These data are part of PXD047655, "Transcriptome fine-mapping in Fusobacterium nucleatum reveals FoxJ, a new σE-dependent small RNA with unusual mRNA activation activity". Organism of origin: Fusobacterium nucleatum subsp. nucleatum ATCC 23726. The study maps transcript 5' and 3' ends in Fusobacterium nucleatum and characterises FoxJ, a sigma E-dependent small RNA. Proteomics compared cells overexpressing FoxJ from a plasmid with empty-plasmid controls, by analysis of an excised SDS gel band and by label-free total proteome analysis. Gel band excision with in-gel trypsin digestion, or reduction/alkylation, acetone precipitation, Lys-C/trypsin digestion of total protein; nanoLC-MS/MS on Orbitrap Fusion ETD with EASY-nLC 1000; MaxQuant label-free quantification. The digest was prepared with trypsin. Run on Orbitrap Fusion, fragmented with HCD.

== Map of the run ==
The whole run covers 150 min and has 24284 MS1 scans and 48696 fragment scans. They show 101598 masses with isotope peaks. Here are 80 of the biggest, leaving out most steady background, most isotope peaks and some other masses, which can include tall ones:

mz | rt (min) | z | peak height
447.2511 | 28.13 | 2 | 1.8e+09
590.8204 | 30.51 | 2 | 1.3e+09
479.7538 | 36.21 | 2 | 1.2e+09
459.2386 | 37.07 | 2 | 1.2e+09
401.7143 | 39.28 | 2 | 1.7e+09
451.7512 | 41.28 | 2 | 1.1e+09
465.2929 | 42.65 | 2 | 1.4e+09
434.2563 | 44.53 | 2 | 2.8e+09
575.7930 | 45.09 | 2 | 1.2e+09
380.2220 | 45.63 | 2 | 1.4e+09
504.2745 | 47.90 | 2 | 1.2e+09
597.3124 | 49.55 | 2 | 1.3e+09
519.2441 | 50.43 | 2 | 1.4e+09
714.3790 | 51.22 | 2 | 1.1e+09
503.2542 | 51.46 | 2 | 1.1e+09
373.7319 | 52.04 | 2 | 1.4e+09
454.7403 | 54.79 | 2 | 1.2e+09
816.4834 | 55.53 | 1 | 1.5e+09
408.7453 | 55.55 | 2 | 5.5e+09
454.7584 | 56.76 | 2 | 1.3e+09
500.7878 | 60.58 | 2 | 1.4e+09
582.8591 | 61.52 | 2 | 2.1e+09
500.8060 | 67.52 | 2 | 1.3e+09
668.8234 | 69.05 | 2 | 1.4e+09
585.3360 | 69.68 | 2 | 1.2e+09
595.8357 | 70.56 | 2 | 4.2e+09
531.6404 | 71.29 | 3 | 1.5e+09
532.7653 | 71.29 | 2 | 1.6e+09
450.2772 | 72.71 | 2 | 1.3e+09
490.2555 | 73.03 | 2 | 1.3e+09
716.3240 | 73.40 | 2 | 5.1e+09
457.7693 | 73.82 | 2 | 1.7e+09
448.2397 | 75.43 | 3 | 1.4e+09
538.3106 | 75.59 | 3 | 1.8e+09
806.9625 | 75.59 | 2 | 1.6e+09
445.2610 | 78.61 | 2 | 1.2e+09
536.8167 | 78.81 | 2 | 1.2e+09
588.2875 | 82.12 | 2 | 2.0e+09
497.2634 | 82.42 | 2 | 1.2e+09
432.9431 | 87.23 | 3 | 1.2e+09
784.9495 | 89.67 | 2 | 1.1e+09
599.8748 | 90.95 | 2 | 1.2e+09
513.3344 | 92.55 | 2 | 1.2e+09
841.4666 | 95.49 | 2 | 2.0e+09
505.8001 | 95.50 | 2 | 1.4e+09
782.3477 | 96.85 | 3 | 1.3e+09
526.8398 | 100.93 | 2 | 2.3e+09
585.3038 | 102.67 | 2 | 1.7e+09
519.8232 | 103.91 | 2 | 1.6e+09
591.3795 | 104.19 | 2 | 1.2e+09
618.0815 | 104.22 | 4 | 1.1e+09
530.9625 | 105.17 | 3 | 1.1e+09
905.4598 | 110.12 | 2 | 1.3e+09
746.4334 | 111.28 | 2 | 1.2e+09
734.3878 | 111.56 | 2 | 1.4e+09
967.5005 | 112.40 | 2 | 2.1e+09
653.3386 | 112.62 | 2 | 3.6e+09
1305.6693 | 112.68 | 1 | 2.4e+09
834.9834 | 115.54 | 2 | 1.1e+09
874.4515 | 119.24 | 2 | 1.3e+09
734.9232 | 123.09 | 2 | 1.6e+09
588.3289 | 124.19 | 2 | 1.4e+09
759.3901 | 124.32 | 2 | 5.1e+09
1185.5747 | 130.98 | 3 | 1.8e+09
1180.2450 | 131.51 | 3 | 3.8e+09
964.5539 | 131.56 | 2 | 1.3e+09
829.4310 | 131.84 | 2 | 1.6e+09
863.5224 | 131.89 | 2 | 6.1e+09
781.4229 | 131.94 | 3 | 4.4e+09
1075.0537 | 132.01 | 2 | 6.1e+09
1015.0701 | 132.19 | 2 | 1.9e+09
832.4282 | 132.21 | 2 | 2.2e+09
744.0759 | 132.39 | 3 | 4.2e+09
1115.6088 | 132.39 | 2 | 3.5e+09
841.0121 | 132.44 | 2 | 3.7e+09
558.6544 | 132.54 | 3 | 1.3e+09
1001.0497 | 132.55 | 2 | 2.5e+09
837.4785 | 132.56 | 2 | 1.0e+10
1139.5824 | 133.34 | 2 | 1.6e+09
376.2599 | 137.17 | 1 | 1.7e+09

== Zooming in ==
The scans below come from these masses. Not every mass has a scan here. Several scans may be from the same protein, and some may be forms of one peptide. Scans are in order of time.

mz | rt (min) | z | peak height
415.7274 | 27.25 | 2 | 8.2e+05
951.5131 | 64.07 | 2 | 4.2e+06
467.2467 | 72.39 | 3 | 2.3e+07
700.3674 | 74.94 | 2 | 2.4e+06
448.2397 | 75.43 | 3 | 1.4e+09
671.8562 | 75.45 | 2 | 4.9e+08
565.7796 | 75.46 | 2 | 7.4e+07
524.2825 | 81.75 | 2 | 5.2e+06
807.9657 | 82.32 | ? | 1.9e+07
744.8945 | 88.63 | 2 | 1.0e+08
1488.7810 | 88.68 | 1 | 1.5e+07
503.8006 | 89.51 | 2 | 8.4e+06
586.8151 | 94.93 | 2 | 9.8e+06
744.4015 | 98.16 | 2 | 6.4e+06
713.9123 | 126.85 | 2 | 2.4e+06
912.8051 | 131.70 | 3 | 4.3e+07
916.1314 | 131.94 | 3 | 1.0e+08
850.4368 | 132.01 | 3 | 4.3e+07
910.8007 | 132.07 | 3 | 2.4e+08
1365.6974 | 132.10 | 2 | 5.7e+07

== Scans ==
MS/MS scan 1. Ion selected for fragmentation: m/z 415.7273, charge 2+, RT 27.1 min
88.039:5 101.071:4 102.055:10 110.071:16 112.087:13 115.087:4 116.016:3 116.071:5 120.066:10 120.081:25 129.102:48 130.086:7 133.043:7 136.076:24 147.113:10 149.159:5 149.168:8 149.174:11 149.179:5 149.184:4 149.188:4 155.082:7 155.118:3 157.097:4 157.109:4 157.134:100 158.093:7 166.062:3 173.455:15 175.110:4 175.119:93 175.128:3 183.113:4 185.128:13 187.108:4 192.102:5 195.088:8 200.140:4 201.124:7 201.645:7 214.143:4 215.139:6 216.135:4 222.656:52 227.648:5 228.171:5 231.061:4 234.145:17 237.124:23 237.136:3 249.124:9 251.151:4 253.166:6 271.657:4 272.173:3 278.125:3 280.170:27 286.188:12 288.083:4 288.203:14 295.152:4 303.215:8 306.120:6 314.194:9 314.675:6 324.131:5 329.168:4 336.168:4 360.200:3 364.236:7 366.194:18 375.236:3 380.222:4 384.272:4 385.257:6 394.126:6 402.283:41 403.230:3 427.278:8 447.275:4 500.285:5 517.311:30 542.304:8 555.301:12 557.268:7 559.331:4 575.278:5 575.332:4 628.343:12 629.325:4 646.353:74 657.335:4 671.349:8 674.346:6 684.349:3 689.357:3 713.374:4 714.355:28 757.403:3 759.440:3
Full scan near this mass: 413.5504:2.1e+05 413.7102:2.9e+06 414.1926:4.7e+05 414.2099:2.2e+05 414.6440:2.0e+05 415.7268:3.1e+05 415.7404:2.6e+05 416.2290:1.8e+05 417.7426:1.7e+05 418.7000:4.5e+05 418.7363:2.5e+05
Sequence: VGDDLRR
Chance of being right: 60%
Next best: none found
Source protein: Pseudouridine synthase (rluD, D5RAQ9), if the peptide is right
Fragment annotation: 88.039 D immonium | 112.087 R-NH3 immonium | 129.102 a(2) | 157.097 b(2) | 157.109 y(1)-H2O | 158.093 y(1)-NH3 | 175.119 y(1) | 271.657 y(4)-NH3^2 | 280.170 y(4)^2 | 288.083 internal GDD | 314.194 y(2)-NH3 | 329.168 y(5)-NH3^2 | 366.194 y(6)^2 | 427.278 y(3)-NH3 | 542.304 y(4)-NH3 | 559.331 y(4) | 657.335 y(5)-NH3 | 713.374 y(6)-H2O | 714.355 y(6)-NH3

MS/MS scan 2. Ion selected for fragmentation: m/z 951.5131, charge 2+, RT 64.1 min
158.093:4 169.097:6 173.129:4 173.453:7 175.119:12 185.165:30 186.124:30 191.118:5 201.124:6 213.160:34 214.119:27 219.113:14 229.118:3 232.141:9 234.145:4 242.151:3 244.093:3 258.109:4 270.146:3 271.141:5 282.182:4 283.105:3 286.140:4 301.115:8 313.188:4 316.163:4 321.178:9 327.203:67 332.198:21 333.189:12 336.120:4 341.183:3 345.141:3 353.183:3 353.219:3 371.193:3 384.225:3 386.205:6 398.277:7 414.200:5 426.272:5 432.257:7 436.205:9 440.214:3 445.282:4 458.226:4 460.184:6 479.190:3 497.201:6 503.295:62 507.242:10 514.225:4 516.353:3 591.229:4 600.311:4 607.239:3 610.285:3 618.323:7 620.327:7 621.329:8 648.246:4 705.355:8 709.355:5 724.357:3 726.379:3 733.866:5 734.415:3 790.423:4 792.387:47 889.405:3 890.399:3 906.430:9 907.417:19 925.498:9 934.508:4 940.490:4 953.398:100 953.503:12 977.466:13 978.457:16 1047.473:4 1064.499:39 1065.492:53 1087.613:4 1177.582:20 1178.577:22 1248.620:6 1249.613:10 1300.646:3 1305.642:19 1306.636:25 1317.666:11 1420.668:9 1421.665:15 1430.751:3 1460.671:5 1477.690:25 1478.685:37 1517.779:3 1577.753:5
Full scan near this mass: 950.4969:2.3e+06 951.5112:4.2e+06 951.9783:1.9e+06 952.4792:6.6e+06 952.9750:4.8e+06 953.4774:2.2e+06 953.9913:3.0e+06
Sequence: unassigned
Several fragments fit a peptide of similar m/z: IVNVGDGAISANSSDAVTGR, charge 2, m/z 951.98; its peaks: 175.119 y(1) | 213.160 b(2) | 232.141 y(2) | 327.203 b(3) | 333.189 y(3) | 426.272 b(4) | 432.257 y(4) | 503.295 y(5) | 618.323 y(6) | 705.355 y(7) | 726.379 b(8) | 792.387 y(8) | 906.430 y(9) | 977.466 y(10) | 1064.499 y(11) | 1177.582 y(12) | 1248.620 y(13) | 1305.642 y(14) | 1420.668 y(15) | 1477.690 y(16)

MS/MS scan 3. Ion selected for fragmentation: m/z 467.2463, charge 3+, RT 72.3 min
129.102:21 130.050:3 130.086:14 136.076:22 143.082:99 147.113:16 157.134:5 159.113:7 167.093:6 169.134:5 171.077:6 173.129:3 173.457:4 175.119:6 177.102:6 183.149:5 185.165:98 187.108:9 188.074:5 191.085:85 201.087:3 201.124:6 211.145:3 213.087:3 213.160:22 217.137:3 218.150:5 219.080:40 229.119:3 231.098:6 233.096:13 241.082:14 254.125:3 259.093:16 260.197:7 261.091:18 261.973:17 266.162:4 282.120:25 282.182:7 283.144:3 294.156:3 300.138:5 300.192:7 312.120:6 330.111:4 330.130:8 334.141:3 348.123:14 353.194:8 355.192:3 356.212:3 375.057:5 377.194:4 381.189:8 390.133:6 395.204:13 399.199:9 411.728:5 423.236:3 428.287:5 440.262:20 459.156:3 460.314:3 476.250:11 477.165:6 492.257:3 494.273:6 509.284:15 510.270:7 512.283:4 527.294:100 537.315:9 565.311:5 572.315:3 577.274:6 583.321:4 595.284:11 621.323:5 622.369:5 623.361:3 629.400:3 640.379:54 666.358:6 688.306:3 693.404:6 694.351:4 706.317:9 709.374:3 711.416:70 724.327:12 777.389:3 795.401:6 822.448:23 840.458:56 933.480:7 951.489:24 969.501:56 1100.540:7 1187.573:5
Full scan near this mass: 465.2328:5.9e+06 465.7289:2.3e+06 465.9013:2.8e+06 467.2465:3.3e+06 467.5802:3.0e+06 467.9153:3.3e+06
Sequence: IVSMEEAISH(cam)VK
Chance of being right: 75%
Next best: none found
Source protein: 3-oxoacid CoA-transferase, A subunit (ctfA, D5RCS0), if the peptide is right
Fragment annotation: 129.102 y(1)-H2O | 130.086 y(1)-NH3 | 147.113 y(1) | 159.113 internal VS-CO | 173.129 internal IS-CO | 185.165 a(2) | 187.108 internal VS | 191.085 internal SM-CO | 201.087 internal EA | 201.124 internal IS | 213.160 b(2) | 219.080 internal SM | 231.098 internal EE-CO | 233.096 internal ME-CO | 241.082 internal EE-H2O | 254.125 internal SH(cam)-CO | 259.093 internal EE | 261.091 internal ME | 266.162 internal H(cam)V-CO | 282.120 internal SH(cam) | 282.182 b(3)-H2O | 294.156 internal H(cam)V | 300.192 b(3) | 312.120 internal EEA-H2O | 330.111 internal SME-H2O | 330.130 internal EEA | 348.123 internal SME | 356.212 y(6)^2 | 377.194 internal ISH(cam)-H2O | 381.189 internal SH(cam)V | 390.133 internal MEE | 395.204 internal ISH(cam) | 411.728 y(7)-H2O^2 | 423.236 y(3)-NH3 | 440.262 y(3) | 476.250 y(8)-H2O^2 | 477.165 internal SMEE | 494.273 internal ISH(cam)V | 509.284 y(4)-H2O | 510.270 y(4)-NH3 | 527.294 y(4) | 622.369 y(5)-H2O | 640.379 y(5) | 693.404 y(6)-H2O | 711.416 y(6) | 822.448 y(7)-H2O | 840.458 y(7) | 951.489 y(8)-H2O | 969.501 y(8) | 1100.540 y(9) | 1187.573 y(10)

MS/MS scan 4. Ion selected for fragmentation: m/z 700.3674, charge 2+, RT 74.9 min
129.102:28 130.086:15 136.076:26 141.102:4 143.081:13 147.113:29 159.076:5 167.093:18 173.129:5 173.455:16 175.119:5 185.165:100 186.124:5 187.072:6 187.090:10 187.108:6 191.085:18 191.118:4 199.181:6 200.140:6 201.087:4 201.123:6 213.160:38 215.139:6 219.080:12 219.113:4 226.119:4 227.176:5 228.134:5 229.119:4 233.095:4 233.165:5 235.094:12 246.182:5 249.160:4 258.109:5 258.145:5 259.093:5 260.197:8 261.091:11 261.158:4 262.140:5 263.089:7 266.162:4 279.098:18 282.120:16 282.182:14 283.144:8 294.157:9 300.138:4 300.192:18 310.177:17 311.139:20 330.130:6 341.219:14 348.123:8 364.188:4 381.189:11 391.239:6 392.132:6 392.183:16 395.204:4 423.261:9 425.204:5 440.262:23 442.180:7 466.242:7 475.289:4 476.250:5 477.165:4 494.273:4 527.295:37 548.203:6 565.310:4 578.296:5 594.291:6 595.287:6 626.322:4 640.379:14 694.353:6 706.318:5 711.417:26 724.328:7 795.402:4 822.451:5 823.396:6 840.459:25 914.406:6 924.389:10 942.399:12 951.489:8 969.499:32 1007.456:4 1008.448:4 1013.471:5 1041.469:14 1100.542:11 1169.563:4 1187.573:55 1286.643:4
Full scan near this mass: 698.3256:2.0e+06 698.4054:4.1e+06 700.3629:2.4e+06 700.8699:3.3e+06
Sequence: IVSMEEAISH(cam)VK
Chance of being right: 90%
Next best: none found
Source protein: 3-oxoacid CoA-transferase, A subunit (ctfA, D5RCS0)
Fragment annotation: 129.102 y(1)-H2O | 130.086 y(1)-NH3 | 147.113 y(1) | 173.129 internal IS-CO | 185.165 a(2) | 187.108 internal VS | 191.085 internal SM-CO | 201.087 internal EA | 201.123 internal IS | 213.160 b(2) | 219.080 internal SM | 233.095 internal ME-CO | 246.182 y(2) | 259.093 internal EE | 261.091 internal ME | 266.162 internal H(cam)V-CO | 282.120 internal SH(cam) | 282.182 b(3)-H2O | 294.157 internal H(cam)V | 300.192 b(3) | 330.130 internal EEA | 348.123 internal SME | 381.189 internal SH(cam)V | 395.204 internal ISH(cam) | 440.262 y(3) | 466.242 internal AISH(cam) | 476.250 y(8)-H2O^2 | 477.165 internal SMEE | 494.273 internal ISH(cam)V | 527.295 y(4) | 594.291 y(10)^2 | 640.379 y(5) | 711.417 y(6) | 822.451 y(7)-H2O | 840.459 y(7) | 951.489 y(8)-H2O | 969.499 y(8) | 1100.542 y(9) | 1169.563 y(10)-H2O | 1187.573 y(10) | 1286.643 y(11)

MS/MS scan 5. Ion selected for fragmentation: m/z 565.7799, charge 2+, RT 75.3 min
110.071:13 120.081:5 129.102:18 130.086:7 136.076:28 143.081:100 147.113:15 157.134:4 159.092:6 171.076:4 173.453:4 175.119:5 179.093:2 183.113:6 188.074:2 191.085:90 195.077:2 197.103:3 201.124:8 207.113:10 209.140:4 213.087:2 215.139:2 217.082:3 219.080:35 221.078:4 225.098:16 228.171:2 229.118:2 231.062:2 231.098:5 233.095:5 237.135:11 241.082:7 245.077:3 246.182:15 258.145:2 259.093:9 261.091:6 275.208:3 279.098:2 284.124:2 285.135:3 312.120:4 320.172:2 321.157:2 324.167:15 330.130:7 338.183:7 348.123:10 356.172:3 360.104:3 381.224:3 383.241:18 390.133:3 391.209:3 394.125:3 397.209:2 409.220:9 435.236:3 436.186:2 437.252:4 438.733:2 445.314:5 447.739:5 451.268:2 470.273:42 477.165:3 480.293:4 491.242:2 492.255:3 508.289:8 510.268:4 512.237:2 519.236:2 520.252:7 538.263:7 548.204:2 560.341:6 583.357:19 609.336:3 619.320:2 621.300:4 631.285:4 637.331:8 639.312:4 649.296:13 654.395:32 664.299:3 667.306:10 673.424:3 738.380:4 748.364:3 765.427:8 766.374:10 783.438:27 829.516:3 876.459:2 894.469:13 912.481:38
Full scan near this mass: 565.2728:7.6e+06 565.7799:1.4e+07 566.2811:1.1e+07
Sequence: SMEEAISHVK
Chance of being right: 99%
Next best: none found
Source protein: 3-oxoacid CoA-transferase, A subunit (ctfA, D5RCS0)
Fragment annotation: 110.071 H immonium | 129.102 y(1)-H2O | 130.086 y(1)-NH3 | 147.113 y(1) | 183.113 internal IS-H2O | 191.085 a(2) | 197.103 internal SH-CO | 201.124 internal IS | 209.140 internal HV-CO | 219.080 b(2) | 225.098 internal SH | 228.171 y(2)-H2O | 231.098 internal EE-CO | 233.095 internal ME-CO | 237.135 internal HV | 241.082 internal EE-H2O | 246.182 y(2) | 259.093 internal EE | 261.091 internal ME | 312.120 internal EEA-H2O | 320.172 internal ISH-H2O | 324.167 internal SHV | 330.130 internal EEA | 338.183 internal ISH | 348.123 b(3) | 383.241 y(3) | 390.133 internal MEE | 409.220 internal AISH | 437.252 internal ISHV | 447.739 y(8)-H2O^2 | 470.273 y(4) | 477.165 b(4) | 548.204 b(5) | 583.357 y(5) | 654.395 y(6) | 765.427 y(7)-H2O | 783.438 y(7) | 894.469 y(8)-H2O | 912.481 y(8)

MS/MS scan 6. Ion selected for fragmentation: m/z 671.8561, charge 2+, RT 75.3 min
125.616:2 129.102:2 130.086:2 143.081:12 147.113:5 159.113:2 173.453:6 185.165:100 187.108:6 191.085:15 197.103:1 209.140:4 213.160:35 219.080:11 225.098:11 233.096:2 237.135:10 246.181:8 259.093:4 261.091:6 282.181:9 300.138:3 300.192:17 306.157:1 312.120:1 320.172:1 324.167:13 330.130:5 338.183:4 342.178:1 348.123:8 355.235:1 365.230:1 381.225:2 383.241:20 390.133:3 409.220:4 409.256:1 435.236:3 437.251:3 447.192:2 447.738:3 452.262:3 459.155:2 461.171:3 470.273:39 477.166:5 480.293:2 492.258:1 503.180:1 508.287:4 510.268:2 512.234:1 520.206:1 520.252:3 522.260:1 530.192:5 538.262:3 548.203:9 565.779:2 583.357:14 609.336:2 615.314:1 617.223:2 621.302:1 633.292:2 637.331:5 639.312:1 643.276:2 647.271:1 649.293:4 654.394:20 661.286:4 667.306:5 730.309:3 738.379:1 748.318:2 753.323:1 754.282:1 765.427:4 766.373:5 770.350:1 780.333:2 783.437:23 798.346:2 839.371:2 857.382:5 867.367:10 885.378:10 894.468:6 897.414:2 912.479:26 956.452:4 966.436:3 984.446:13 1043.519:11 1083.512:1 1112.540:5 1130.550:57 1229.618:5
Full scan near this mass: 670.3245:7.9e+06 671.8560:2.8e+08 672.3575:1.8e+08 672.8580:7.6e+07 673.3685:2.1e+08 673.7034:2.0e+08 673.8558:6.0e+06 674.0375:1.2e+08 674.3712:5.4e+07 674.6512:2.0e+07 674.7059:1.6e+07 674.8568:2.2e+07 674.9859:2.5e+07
Relative to scan 4, the neutral mass is about 57.02 Da lighter. The peaks in common include that scan's b(2), b(3), y(1) and y(2). Shifted by that mass: scan 4's y(3) to 383.241, y(4) to 470.273, y(5) to 583.357, y(6) to 654.394, y(7) to 783.437.
Sequence: IVSMEEAISHVK
Chance of being right: 99%
Next best: none found
Source protein: 3-oxoacid CoA-transferase, A subunit (ctfA, D5RCS0)
Fragment annotation: 129.102 y(1)-H2O | 130.086 y(1)-NH3 | 147.113 y(1) | 159.113 internal VS-CO | 185.165 a(2) | 187.108 internal VS | 191.085 internal SM-CO | 197.103 internal SH-CO | 209.140 internal HV-CO | 213.160 b(2) | 219.080 internal SM | 225.098 internal SH | 233.096 internal ME-CO | 237.135 internal HV | 246.181 y(2) | 259.093 internal EE | 261.091 internal ME | 282.181 b(3)-H2O | 300.192 b(3) | 306.157 internal SHV-H2O | 312.120 internal EEA-H2O | 320.172 internal ISH-H2O | 324.167 internal SHV | 330.130 internal EEA | 338.183 internal ISH | 348.123 internal SME | 365.230 y(3)-H2O | 383.241 y(3) | 390.133 internal MEE | 409.220 internal AISH | 437.251 internal ISHV | 447.192 internal VSME | 447.738 y(8)-H2O^2 | 452.262 y(4)-H2O | 461.171 internal MEEA | 470.273 y(4) | 477.166 internal SMEE | 522.260 y(9)^2 | 565.779 y(10)^2 | 583.357 y(5) | 615.314 y(11)^2 | 654.394 y(6) | 765.427 y(7)-H2O | 783.437 y(7) | 894.468 y(8)-H2O | 912.479 y(8) | 1043.519 y(9) | 1112.540 y(10)-H2O | 1130.550 y(10) | 1229.618 y(11)

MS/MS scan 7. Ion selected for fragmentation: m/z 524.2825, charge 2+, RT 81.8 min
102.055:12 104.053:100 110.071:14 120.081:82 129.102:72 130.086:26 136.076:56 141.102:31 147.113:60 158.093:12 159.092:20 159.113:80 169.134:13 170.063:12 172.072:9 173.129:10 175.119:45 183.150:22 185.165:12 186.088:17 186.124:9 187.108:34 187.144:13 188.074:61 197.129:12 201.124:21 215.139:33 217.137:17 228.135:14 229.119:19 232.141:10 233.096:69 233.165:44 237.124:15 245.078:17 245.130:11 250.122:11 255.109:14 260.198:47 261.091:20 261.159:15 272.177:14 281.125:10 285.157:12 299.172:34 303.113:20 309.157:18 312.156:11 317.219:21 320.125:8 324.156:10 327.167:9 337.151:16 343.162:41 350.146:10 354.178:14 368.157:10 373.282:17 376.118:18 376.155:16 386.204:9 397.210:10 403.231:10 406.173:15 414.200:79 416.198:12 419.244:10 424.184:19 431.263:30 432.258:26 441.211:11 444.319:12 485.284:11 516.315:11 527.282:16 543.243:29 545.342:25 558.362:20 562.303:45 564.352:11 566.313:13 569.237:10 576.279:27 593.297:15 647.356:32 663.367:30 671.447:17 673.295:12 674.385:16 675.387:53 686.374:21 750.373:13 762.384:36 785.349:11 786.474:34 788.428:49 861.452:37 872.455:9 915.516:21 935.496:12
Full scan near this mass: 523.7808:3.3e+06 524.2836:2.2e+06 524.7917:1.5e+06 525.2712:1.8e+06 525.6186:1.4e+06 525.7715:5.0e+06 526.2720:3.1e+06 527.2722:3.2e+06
Sequence: MEDINAILK with an M+1 precursor
Chance of being right: 99%
Next best: none found
Source protein: RNA polymerase sigma factor SigS (HMPREF0397_1629, D5REJ4)
Fragment annotation: 102.055 E immonium | 104.053 M immonium | 129.102 y(1)-H2O | 130.086 y(1)-NH3 | 147.113 y(1) | 233.096 a(2) | 260.198 y(2) | 261.091 b(2) | 373.282 y(3) | 376.118 b(3) | 444.319 y(4) | 558.362 y(5) | 671.447 y(6) | 786.474 y(7) | 915.516 y(8)

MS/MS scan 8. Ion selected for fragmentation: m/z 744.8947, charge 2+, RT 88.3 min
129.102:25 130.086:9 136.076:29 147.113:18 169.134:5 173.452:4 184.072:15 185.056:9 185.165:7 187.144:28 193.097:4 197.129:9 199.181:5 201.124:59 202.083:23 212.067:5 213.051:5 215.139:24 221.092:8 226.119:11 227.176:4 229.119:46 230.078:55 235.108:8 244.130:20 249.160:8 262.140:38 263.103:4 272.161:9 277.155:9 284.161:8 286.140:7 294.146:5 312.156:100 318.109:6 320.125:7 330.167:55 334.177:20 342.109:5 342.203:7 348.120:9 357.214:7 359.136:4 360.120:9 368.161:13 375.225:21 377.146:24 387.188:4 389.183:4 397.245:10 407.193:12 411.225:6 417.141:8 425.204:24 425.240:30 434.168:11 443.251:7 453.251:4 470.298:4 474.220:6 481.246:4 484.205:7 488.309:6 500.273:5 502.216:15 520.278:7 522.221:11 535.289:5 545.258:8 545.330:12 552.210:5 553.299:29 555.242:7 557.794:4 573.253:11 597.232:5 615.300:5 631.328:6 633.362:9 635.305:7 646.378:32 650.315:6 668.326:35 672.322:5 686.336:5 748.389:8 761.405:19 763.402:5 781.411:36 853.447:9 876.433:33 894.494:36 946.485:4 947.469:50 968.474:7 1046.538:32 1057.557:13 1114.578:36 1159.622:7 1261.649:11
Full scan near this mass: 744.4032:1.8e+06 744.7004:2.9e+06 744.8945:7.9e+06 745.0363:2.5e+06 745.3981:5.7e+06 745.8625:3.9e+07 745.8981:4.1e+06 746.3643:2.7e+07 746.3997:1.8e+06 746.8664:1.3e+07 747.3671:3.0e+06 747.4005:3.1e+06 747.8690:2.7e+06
Sequence: DLTIVAN(deam)DTGLIDK
Chance of being right: 99%
Next best: none found
Source protein: 3-oxoacid CoA-transferase, A subunit (ctfA, D5RCS0)
Fragment annotation: 129.102 y(1)-H2O | 130.086 y(1)-NH3 | 147.113 y(1) | 187.144 internal LT-CO | 197.129 internal LT-H2O | 199.181 internal LI-CO | 201.124 a(2) | 215.139 internal LT | 227.176 internal LI | 229.119 b(2) | 244.130 y(2)-H2O | 262.140 y(2) | 272.161 internal TGL | 286.140 internal VAN(deam) | 312.156 b(3)-H2O | 330.167 b(3) | 342.203 internal LID | 357.214 y(3)-H2O | 375.225 y(3) | 387.188 internal DTGL | 425.240 b(4)-H2O | 443.251 b(4) | 470.298 y(4)-H2O | 488.309 y(4) | 545.330 y(5) | 646.378 y(6) | 761.405 y(7) | 876.433 y(8) | 947.469 y(9) | 1046.538 y(10) | 1159.622 y(11)

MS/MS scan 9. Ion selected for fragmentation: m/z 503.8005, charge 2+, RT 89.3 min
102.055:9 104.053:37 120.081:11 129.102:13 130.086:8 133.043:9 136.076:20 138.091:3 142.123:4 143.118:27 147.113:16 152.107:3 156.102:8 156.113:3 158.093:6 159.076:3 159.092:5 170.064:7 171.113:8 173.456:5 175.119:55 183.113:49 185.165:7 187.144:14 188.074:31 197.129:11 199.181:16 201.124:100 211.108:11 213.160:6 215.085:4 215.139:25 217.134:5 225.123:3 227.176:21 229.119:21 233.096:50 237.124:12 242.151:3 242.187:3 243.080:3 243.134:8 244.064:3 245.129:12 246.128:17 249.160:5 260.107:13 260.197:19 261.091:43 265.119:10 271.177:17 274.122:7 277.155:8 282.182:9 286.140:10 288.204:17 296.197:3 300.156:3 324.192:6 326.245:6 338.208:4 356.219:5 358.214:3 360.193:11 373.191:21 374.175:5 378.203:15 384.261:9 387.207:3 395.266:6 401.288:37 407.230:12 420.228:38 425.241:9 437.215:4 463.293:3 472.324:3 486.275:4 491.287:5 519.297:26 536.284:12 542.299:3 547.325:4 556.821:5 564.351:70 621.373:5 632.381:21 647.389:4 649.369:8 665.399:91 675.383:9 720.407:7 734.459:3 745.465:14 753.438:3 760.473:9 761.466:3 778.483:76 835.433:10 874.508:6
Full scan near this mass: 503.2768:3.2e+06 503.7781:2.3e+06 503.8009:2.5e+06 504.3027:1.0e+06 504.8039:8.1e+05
Sequence: EVLTYLIR
Chance of being right: 99%
Next best: none found
Source protein: RNA polymerase sigma factor SigS (HMPREF0397_1629, D5REJ4)
Fragment annotation: 102.055 a(1) | 136.076 Y immonium | 158.093 y(1)-NH3 | 175.119 y(1) | 201.124 a(2) | 211.108 b(2)-H2O | 229.119 b(2) | 271.177 y(2)-NH3 | 288.204 y(2) | 324.192 b(3)-H2O | 360.193 internal LTY-H2O | 378.203 internal LTY | 384.261 y(3)-NH3 | 401.288 y(3) | 425.241 b(4)-H2O | 491.287 internal LTYL | 547.325 y(4)-NH3 | 564.351 y(4) | 647.389 y(5)-H2O | 665.399 y(5) | 760.473 y(6)-H2O | 778.483 y(6)

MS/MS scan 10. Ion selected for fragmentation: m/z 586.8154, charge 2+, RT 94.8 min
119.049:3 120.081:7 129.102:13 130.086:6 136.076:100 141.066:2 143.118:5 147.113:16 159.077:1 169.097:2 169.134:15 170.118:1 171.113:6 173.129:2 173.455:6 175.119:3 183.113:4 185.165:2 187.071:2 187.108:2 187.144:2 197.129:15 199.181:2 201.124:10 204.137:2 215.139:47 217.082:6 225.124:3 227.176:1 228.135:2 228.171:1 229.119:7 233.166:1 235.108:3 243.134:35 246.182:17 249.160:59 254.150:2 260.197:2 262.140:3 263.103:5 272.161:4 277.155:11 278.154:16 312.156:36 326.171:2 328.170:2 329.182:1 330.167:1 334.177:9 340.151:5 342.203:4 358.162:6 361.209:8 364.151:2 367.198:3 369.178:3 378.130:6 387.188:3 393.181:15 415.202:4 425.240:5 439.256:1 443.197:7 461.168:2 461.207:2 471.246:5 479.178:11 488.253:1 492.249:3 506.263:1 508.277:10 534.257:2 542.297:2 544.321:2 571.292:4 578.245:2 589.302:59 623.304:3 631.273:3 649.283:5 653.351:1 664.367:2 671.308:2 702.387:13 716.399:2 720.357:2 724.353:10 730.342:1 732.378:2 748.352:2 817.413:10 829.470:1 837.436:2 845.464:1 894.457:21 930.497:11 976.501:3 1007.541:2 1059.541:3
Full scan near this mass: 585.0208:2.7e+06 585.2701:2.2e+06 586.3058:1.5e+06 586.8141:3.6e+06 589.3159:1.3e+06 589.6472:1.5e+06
Sequence: IEIDIPVDMK
Chance of being right: 99%
Next best: none found
Source protein: Pseudouridine synthase (rluD, D5RAQ9)
Fragment annotation: 129.102 y(1)-H2O | 130.086 y(1)-NH3 | 147.113 y(1) | 215.139 a(2) | 225.124 b(2)-H2O | 243.134 b(2) | 278.154 y(2) | 312.156 internal PVD | 326.171 internal DIP | 340.151 internal EID-H2O | 342.203 internal IDI | 358.162 internal EID | 393.181 y(3) | 425.240 internal DIPV | 439.256 internal IDIP | 443.197 internal PVDM | 471.246 b(4) | 492.249 y(4) | 571.292 y(5)-H2O | 589.302 y(5) | 702.387 y(6) | 817.413 y(7) | 930.497 y(8) | 1059.541 y(9)

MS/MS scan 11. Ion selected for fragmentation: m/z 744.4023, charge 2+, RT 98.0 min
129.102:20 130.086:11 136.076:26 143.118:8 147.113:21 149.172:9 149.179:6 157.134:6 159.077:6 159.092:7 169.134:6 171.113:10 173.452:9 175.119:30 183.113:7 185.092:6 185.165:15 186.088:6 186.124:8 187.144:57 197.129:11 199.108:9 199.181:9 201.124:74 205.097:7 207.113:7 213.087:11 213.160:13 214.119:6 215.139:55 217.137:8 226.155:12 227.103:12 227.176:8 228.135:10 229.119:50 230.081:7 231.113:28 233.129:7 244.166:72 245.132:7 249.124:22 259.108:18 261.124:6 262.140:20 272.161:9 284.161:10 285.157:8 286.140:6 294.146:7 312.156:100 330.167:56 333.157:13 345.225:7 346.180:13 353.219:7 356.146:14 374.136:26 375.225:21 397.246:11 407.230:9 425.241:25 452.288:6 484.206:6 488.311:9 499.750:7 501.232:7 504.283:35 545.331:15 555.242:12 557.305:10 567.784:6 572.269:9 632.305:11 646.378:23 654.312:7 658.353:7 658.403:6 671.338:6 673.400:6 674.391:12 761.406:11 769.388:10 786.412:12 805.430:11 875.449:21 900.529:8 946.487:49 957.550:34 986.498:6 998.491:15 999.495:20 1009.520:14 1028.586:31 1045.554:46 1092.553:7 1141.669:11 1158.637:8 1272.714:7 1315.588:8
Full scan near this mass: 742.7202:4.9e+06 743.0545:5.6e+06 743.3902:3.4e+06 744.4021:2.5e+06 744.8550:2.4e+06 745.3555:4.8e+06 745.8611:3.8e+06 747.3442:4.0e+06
Against scan 8, this peptide measures about 0.98 Da lighter. Recurring here: that scan's b(3), y(1), y(2), y(3), y(4), y(5), y(6) and y(7). Moved by the same mass: scan 8's y(8) to 875.449, y(9) to 946.487, y(10) to 1045.554, y(11) to 1158.637.
Sequence: DLTIVANDTGLIDK
Chance of being right: 99%
Next best: none found
Source protein: 3-oxoacid CoA-transferase, A subunit (ctfA, D5RCS0)
Fragment annotation: 129.102 y(1)-H2O | 130.086 y(1)-NH3 | 147.113 y(1) | 201.124 a(2) | 229.119 b(2) | 262.140 y(2) | 272.161 internal TGL | 285.157 internal VAN | 312.156 b(3)-H2O | 330.167 b(3) | 375.225 y(3) | 425.241 b(4)-H2O | 488.311 y(4) | 545.331 y(5) | 646.378 y(6) | 761.406 y(7) | 875.449 y(8) | 946.487 y(9) | 1045.554 y(10) | 1158.637 y(11)
Probable second peptide in the scan: FGQM(ox)GFMGLPYPK, charge 2, m/z 744.86; its peaks: 205.097 b(2) | 244.166 y(2) | 333.157 b(3) | 407.230 y(3) | 504.283 y(4) | 674.391 y(6) | 805.430 y(7) | 1009.520 y(9)

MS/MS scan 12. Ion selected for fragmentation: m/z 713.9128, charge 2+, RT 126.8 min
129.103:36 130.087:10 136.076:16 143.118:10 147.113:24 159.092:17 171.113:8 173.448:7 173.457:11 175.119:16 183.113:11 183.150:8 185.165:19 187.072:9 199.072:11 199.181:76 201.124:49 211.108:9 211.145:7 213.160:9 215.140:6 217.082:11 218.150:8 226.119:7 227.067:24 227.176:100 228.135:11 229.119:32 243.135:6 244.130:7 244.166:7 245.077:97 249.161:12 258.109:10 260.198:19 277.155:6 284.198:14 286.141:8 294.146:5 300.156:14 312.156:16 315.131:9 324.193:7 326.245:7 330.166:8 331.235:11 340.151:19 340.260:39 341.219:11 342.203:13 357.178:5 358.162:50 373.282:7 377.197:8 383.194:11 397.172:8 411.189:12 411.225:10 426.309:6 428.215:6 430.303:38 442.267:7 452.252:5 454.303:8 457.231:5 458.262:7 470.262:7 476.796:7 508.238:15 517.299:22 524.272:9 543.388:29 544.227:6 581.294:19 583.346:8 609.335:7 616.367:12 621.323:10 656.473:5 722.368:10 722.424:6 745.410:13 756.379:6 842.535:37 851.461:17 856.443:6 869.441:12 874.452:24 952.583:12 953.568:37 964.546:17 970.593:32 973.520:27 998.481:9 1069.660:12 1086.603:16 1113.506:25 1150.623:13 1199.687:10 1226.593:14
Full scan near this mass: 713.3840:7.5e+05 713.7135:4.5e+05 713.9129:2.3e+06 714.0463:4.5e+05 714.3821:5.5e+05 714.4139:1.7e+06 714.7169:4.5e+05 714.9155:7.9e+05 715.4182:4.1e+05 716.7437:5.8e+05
Sequence: EDLVQEGILGLLK
Chance of being right: 99%
Next best: none found
Source protein: RNA polymerase sigma factor SigS (HMPREF0397_1629, D5REJ4)
Fragment annotation: 129.103 y(1)-H2O | 130.087 y(1)-NH3 | 147.113 y(1) | 217.082 a(2) | 227.067 b(2)-H2O | 245.077 b(2) | 260.198 y(2) | 284.198 internal GIL | 300.156 internal EGI | 315.131 internal QEG | 330.166 a(3) | 340.151 b(3)-H2O | 341.219 internal LVQ | 357.178 internal VQE | 358.162 b(3) | 373.282 y(3) | 428.215 internal QEGI | 430.303 y(4) | 457.231 b(4) | 470.262 internal LVQE | 476.796 y(9)-H2O^2 | 543.388 y(5) | 656.473 y(6) | 842.535 y(8) | 952.583 y(9)-H2O | 953.568 y(9)-NH3 | 970.593 y(9) | 1069.660 y(10)
Probable second peptide in the scan: EVLILTDKIDEFTLMAMR, charge 3, m/z 713.38; its peaks: 175.119 y(1) | 229.119 b(2) | 342.203 b(3) | 377.197 y(3) | 508.238 y(4) | 621.323 y(5) | 722.368 y(6) | 869.441 y(7) | 998.481 y(8) | 1113.506 y(9) | 1226.593 y(10)

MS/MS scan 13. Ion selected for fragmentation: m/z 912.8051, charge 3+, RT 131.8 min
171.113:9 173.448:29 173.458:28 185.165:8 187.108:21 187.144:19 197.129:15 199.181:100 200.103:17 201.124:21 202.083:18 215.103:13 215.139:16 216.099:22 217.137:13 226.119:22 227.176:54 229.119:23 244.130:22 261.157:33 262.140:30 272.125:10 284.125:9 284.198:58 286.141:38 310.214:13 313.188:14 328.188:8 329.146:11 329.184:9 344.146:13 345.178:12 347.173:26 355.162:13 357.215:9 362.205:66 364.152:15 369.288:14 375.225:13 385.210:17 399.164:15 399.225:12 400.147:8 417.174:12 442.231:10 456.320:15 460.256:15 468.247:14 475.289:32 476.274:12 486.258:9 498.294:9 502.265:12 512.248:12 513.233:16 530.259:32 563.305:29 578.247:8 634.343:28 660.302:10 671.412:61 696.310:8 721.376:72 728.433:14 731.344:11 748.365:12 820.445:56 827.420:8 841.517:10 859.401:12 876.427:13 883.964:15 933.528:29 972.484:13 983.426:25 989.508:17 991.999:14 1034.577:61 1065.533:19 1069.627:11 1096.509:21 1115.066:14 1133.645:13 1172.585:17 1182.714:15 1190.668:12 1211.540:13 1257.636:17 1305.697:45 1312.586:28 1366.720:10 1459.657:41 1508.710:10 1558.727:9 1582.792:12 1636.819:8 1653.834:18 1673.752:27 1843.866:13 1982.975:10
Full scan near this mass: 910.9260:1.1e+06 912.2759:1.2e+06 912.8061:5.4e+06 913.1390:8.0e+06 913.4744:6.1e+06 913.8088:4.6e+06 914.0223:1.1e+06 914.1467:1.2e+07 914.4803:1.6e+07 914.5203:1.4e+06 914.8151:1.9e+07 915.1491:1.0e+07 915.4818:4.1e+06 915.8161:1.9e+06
Sequence: no confident match
Several fragments fit a peptide of similar m/z: MLVNSVIDLIGNTPLVK, charge 2, m/z 913.53; its peaks: 456.320 y(4) | 671.412 y(6) | 728.433 y(7) | 841.517 y(8) | 1069.627 y(10) | 1182.714 y(11)

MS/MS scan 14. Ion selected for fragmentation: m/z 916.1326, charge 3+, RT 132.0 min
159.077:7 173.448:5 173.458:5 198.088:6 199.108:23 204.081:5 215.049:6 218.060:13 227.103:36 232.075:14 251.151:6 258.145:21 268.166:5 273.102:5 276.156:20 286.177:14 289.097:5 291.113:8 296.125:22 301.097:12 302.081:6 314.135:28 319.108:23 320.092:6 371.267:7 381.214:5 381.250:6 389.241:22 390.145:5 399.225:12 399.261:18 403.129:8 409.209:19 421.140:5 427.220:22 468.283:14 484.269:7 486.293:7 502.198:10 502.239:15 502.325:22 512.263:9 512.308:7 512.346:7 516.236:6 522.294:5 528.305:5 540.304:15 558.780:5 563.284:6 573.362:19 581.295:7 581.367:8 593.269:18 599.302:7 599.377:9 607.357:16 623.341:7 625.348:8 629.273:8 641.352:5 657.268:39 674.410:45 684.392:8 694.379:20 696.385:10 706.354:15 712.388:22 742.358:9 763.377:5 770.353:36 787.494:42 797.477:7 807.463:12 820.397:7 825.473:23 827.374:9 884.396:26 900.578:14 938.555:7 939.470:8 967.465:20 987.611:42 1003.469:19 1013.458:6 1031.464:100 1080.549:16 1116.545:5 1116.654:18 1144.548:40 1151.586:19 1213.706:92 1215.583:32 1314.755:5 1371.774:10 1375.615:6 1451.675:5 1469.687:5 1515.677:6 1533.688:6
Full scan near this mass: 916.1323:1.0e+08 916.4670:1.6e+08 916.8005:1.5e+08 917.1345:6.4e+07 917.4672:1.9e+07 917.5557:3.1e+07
Sequence: DGM(ox)TVHIGGFIAC(cam)GTPESIITALIEK
Chance of being right: 99%
Next best: none found
Source protein: 3-oxoacid CoA-transferase, A subunit (ctfA, D5RCS0)
Fragment annotation: 159.077 internal GT | 199.108 internal TP | 204.081 internal AC(cam)-CO | 218.060 internal C(cam)G | 227.103 internal PE | 232.075 internal AC(cam) | 251.151 internal HI | 258.145 y(2)-H2O | 268.166 internal ITA-H2O | 276.156 y(2) | 286.177 internal ITA | 289.097 internal AC(cam)G | 296.125 internal PES-H2O | 301.097 internal C(cam)GT-H2O | 302.081 b(3)-H2O | 314.135 internal PES | 319.108 internal C(cam)GT | 320.092 b(3) | 389.241 y(3) | 390.145 internal AC(cam)GT | 399.261 internal IITA | 403.129 b(4)-H2O | 421.140 b(4) | 427.220 internal PESI | 502.198 b(5)-H2O | 502.325 y(4) | 516.236 b(10)^2 | 540.304 internal PESII | 573.362 y(5) | 593.269 b(6)-CH4SO | 607.357 y(11)^2 | 629.273 a(6) | 641.352 internal PESIIT | 657.268 b(6) | 674.410 y(6) | 706.354 b(7)-CH4SO | 742.358 a(7) | 763.377 b(8)-CH4SO | 770.353 b(7) | 787.494 y(7) | 820.397 b(9)-CH4SO | 827.374 b(8) | 884.396 b(9) | 900.578 y(8) | 967.465 b(10)-CH4SO | 987.611 y(9) | 1003.469 a(10) | 1013.458 b(10)-H2O | 1031.464 b(10) | 1080.549 b(11)-CH4SO | 1116.654 y(10) | 1144.548 b(11) | 1151.586 b(12)-CH4SO | 1213.706 y(11) | 1215.583 b(12) | 1314.755 y(12) | 1371.774 y(13) | 1375.615 b(13) | 1469.687 b(15)-CH4SO | 1515.677 b(15)-H2O | 1533.688 b(15)

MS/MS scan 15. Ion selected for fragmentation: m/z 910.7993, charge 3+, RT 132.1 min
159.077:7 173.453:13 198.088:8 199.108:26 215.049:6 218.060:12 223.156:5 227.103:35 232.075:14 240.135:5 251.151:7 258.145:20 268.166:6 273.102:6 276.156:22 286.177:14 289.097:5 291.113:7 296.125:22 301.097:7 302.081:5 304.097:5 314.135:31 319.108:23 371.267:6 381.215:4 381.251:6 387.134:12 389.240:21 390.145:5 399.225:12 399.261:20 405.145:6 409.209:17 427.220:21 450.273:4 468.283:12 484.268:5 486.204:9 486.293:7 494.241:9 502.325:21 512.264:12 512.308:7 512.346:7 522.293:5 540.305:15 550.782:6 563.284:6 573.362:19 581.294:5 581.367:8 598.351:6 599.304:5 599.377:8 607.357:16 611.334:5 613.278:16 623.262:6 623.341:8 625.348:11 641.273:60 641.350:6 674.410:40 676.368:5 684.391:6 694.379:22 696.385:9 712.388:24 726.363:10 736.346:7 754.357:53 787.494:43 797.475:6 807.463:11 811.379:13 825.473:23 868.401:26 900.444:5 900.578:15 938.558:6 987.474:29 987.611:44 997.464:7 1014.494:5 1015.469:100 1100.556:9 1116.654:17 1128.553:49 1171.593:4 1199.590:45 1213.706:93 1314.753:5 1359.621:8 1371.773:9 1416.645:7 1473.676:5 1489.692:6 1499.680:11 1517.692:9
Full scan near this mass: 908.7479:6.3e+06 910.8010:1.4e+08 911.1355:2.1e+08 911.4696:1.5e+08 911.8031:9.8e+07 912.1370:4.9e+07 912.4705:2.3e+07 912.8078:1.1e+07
Relative to scan 14, the neutral mass is about 16.00 Da lighter. Shared peaks include that scan's y(7), y(8), y(9), y(10), y(11), y(11)^2, y(12) and y(13). Shifted by that mass: that scan's b(3) to 304.097, b(4) to 405.145, b(6) to 641.273, b(7) to 754.357, b(8) to 811.379.
Sequence: DGMTVHIGGFIAC(cam)GTPESIITALIEK
Chance of being right: 99%
Next best: none found
Source protein: 3-oxoacid CoA-transferase, A subunit (ctfA, D5RCS0)
Fragment annotation: 159.077 internal GT | 199.108 internal TP | 218.060 internal C(cam)G | 223.156 internal HI-CO | 227.103 internal PE | 232.075 internal AC(cam) | 251.151 internal HI | 258.145 y(2)-H2O | 268.166 internal ITA-H2O | 276.156 y(2) | 286.177 internal ITA | 289.097 internal AC(cam)G | 296.125 internal PES-H2O | 301.097 internal C(cam)GT-H2O | 304.097 b(3) | 314.135 internal PES | 319.108 internal C(cam)GT | 387.134 b(4)-H2O | 389.240 y(3) | 390.145 internal AC(cam)GT | 399.261 internal IITA | 405.145 b(4) | 427.220 internal PESI | 486.204 b(5)-H2O | 502.325 y(4) | 540.305 internal PESII | 573.362 y(5) | 598.351 y(11)-H2O^2 | 607.357 y(11)^2 | 613.278 a(6) | 623.262 b(6)-H2O | 641.273 b(6) | 641.350 internal PESIIT | 674.410 y(6) | 726.363 a(7) | 736.346 b(7)-H2O | 754.357 b(7) | 787.494 y(7) | 811.379 b(8) | 868.401 b(9) | 900.578 y(8) | 987.474 a(10) | 987.611 y(9) | 997.464 b(10)-H2O | 1015.469 b(10) | 1100.556 a(11) | 1116.654 y(10) | 1128.553 b(11) | 1171.593 b(23)^2 | 1199.590 b(12) | 1213.706 y(11) | 1314.753 y(12) | 1359.621 b(13) | 1371.773 y(13) | 1416.645 b(14) | 1489.692 a(15) | 1499.680 b(15)-H2O | 1517.692 b(15)

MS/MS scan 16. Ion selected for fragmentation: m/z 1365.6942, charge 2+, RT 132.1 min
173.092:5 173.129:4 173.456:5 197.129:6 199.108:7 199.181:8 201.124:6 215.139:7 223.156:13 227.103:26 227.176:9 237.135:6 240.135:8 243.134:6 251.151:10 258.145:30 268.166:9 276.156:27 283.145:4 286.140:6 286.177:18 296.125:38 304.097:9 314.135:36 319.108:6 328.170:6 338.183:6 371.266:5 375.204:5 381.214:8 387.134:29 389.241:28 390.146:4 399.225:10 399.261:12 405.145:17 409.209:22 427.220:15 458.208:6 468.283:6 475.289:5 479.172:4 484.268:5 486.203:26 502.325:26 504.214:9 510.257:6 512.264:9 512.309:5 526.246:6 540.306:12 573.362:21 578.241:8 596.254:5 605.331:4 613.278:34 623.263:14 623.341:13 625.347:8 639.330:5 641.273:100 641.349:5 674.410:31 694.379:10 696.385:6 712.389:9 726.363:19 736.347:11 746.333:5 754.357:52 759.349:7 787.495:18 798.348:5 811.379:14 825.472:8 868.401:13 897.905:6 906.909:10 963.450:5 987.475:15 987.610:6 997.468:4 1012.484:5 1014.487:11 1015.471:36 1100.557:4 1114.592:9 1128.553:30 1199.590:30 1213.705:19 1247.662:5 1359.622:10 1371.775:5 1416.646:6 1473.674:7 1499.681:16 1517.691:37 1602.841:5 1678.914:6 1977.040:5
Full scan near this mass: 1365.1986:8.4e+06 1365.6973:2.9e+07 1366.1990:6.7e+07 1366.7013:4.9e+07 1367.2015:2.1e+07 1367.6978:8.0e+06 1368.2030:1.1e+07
The same neutral mass as scan 15, at another charge and at about the same time. The peaks in common include scan 15's y(3), y(4), y(5), y(6), y(7), y(9), y(11) and y(13).
Sequence: DGMTVHIGGFIAC(cam)GTPESIITALIEK
Chance of being right: 99%
Next best: none found
Source protein: 3-oxoacid CoA-transferase, A subunit (ctfA, D5RCS0)
Fragment annotation: 173.092 internal TA | 173.129 internal TV-CO | 197.129 internal IT-H2O | 199.108 internal TP | 199.181 internal II-CO | 201.124 internal TV | 215.139 internal IT | 223.156 internal HI-CO | 227.103 internal PE | 227.176 internal II | 237.135 internal VH | 243.134 internal IE | 251.151 internal HI | 258.145 y(2)-H2O | 268.166 internal ITA-H2O | 276.156 y(2) | 286.177 internal ITA | 296.125 internal PES-H2O | 304.097 b(3) | 314.135 internal PES | 319.108 internal C(cam)GT | 338.183 internal TVH | 375.204 internal IGGF | 387.134 b(4)-H2O | 389.241 y(3) | 390.146 internal AC(cam)GT | 399.261 internal IITA | 405.145 b(4) | 427.220 internal PESI | 486.203 b(5)-H2O | 502.325 y(4) | 504.214 b(5) | 540.306 internal PESII | 573.362 y(5) | 613.278 a(6) | 623.263 b(6)-H2O | 641.273 b(6) | 641.349 internal PESIIT | 674.410 y(6) | 726.363 a(7) | 736.347 b(7)-H2O | 754.357 b(7) | 759.349 b(15)^2 | 787.495 y(7) | 811.379 b(8) | 868.401 b(9) | 906.909 b(18)-H2O^2 | 963.450 b(19)-H2O^2 | 987.475 a(10) | 987.610 y(9) | 1015.471 b(10) | 1100.557 a(11) | 1128.553 b(11) | 1199.590 b(12) | 1213.705 y(11) | 1359.622 b(13) | 1371.775 y(13) | 1416.646 b(14) | 1499.681 b(15)-H2O | 1517.691 b(15) | 1602.841 y(15) | 1977.040 y(19)

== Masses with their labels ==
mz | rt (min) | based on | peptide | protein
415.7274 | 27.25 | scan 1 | VGDDLRR (uncertain) | rluD, if the peptide is right
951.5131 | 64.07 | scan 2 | unknown | -
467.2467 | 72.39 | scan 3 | IVSMEEAISH(cam)VK (uncertain) | ctfA, if the peptide is right
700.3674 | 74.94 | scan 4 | IVSMEEAISH(cam)VK | ctfA
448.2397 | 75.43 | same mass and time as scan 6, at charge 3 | IVSMEEAISHVK | ctfA
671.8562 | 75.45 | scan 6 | IVSMEEAISHVK | ctfA
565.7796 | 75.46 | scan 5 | SMEEAISHVK | ctfA
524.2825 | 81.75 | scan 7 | MEDINAILK with an M+1 precursor | RNA polymerase sigma factor SigS (D5REJ4)
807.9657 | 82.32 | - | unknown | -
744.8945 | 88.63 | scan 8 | DLTIVAN(deam)DTGLIDK | ctfA
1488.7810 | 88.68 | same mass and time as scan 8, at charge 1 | DLTIVAN(deam)DTGLIDK | ctfA
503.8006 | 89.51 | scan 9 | EVLTYLIR | RNA polymerase sigma factor SigS (D5REJ4)
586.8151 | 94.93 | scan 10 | IEIDIPVDMK | rluD
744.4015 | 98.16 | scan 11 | DLTIVANDTGLIDK | ctfA
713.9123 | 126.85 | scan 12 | EDLVQEGILGLLK | RNA polymerase sigma factor SigS (D5REJ4)
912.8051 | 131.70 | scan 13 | unknown | -
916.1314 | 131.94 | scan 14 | DGM(ox)TVHIGGFIAC(cam)GTPESIITALIEK | ctfA
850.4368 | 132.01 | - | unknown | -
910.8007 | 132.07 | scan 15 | DGMTVHIGGFIAC(cam)GTPESIITALIEK | ctfA
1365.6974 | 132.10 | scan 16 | DGMTVHIGGFIAC(cam)GTPESIITALIEK | ctfA

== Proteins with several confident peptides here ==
- Scans 4, 5, 6, 8, 11, 14, 15 and 16: 4 peptides of 3-oxoacid CoA-transferase, A subunit (ctfA, D5RCS0). These scans cover residues 5-42 and 46-59 of its 217 residues. Scan 3 may belong here too.
- Scans 7, 9 and 12: 3 peptides of RNA polymerase sigma factor SigS (HMPREF0397_1629, D5REJ4). These scans cover residues 1-9, 45-57 and 156-163 of its 204 residues.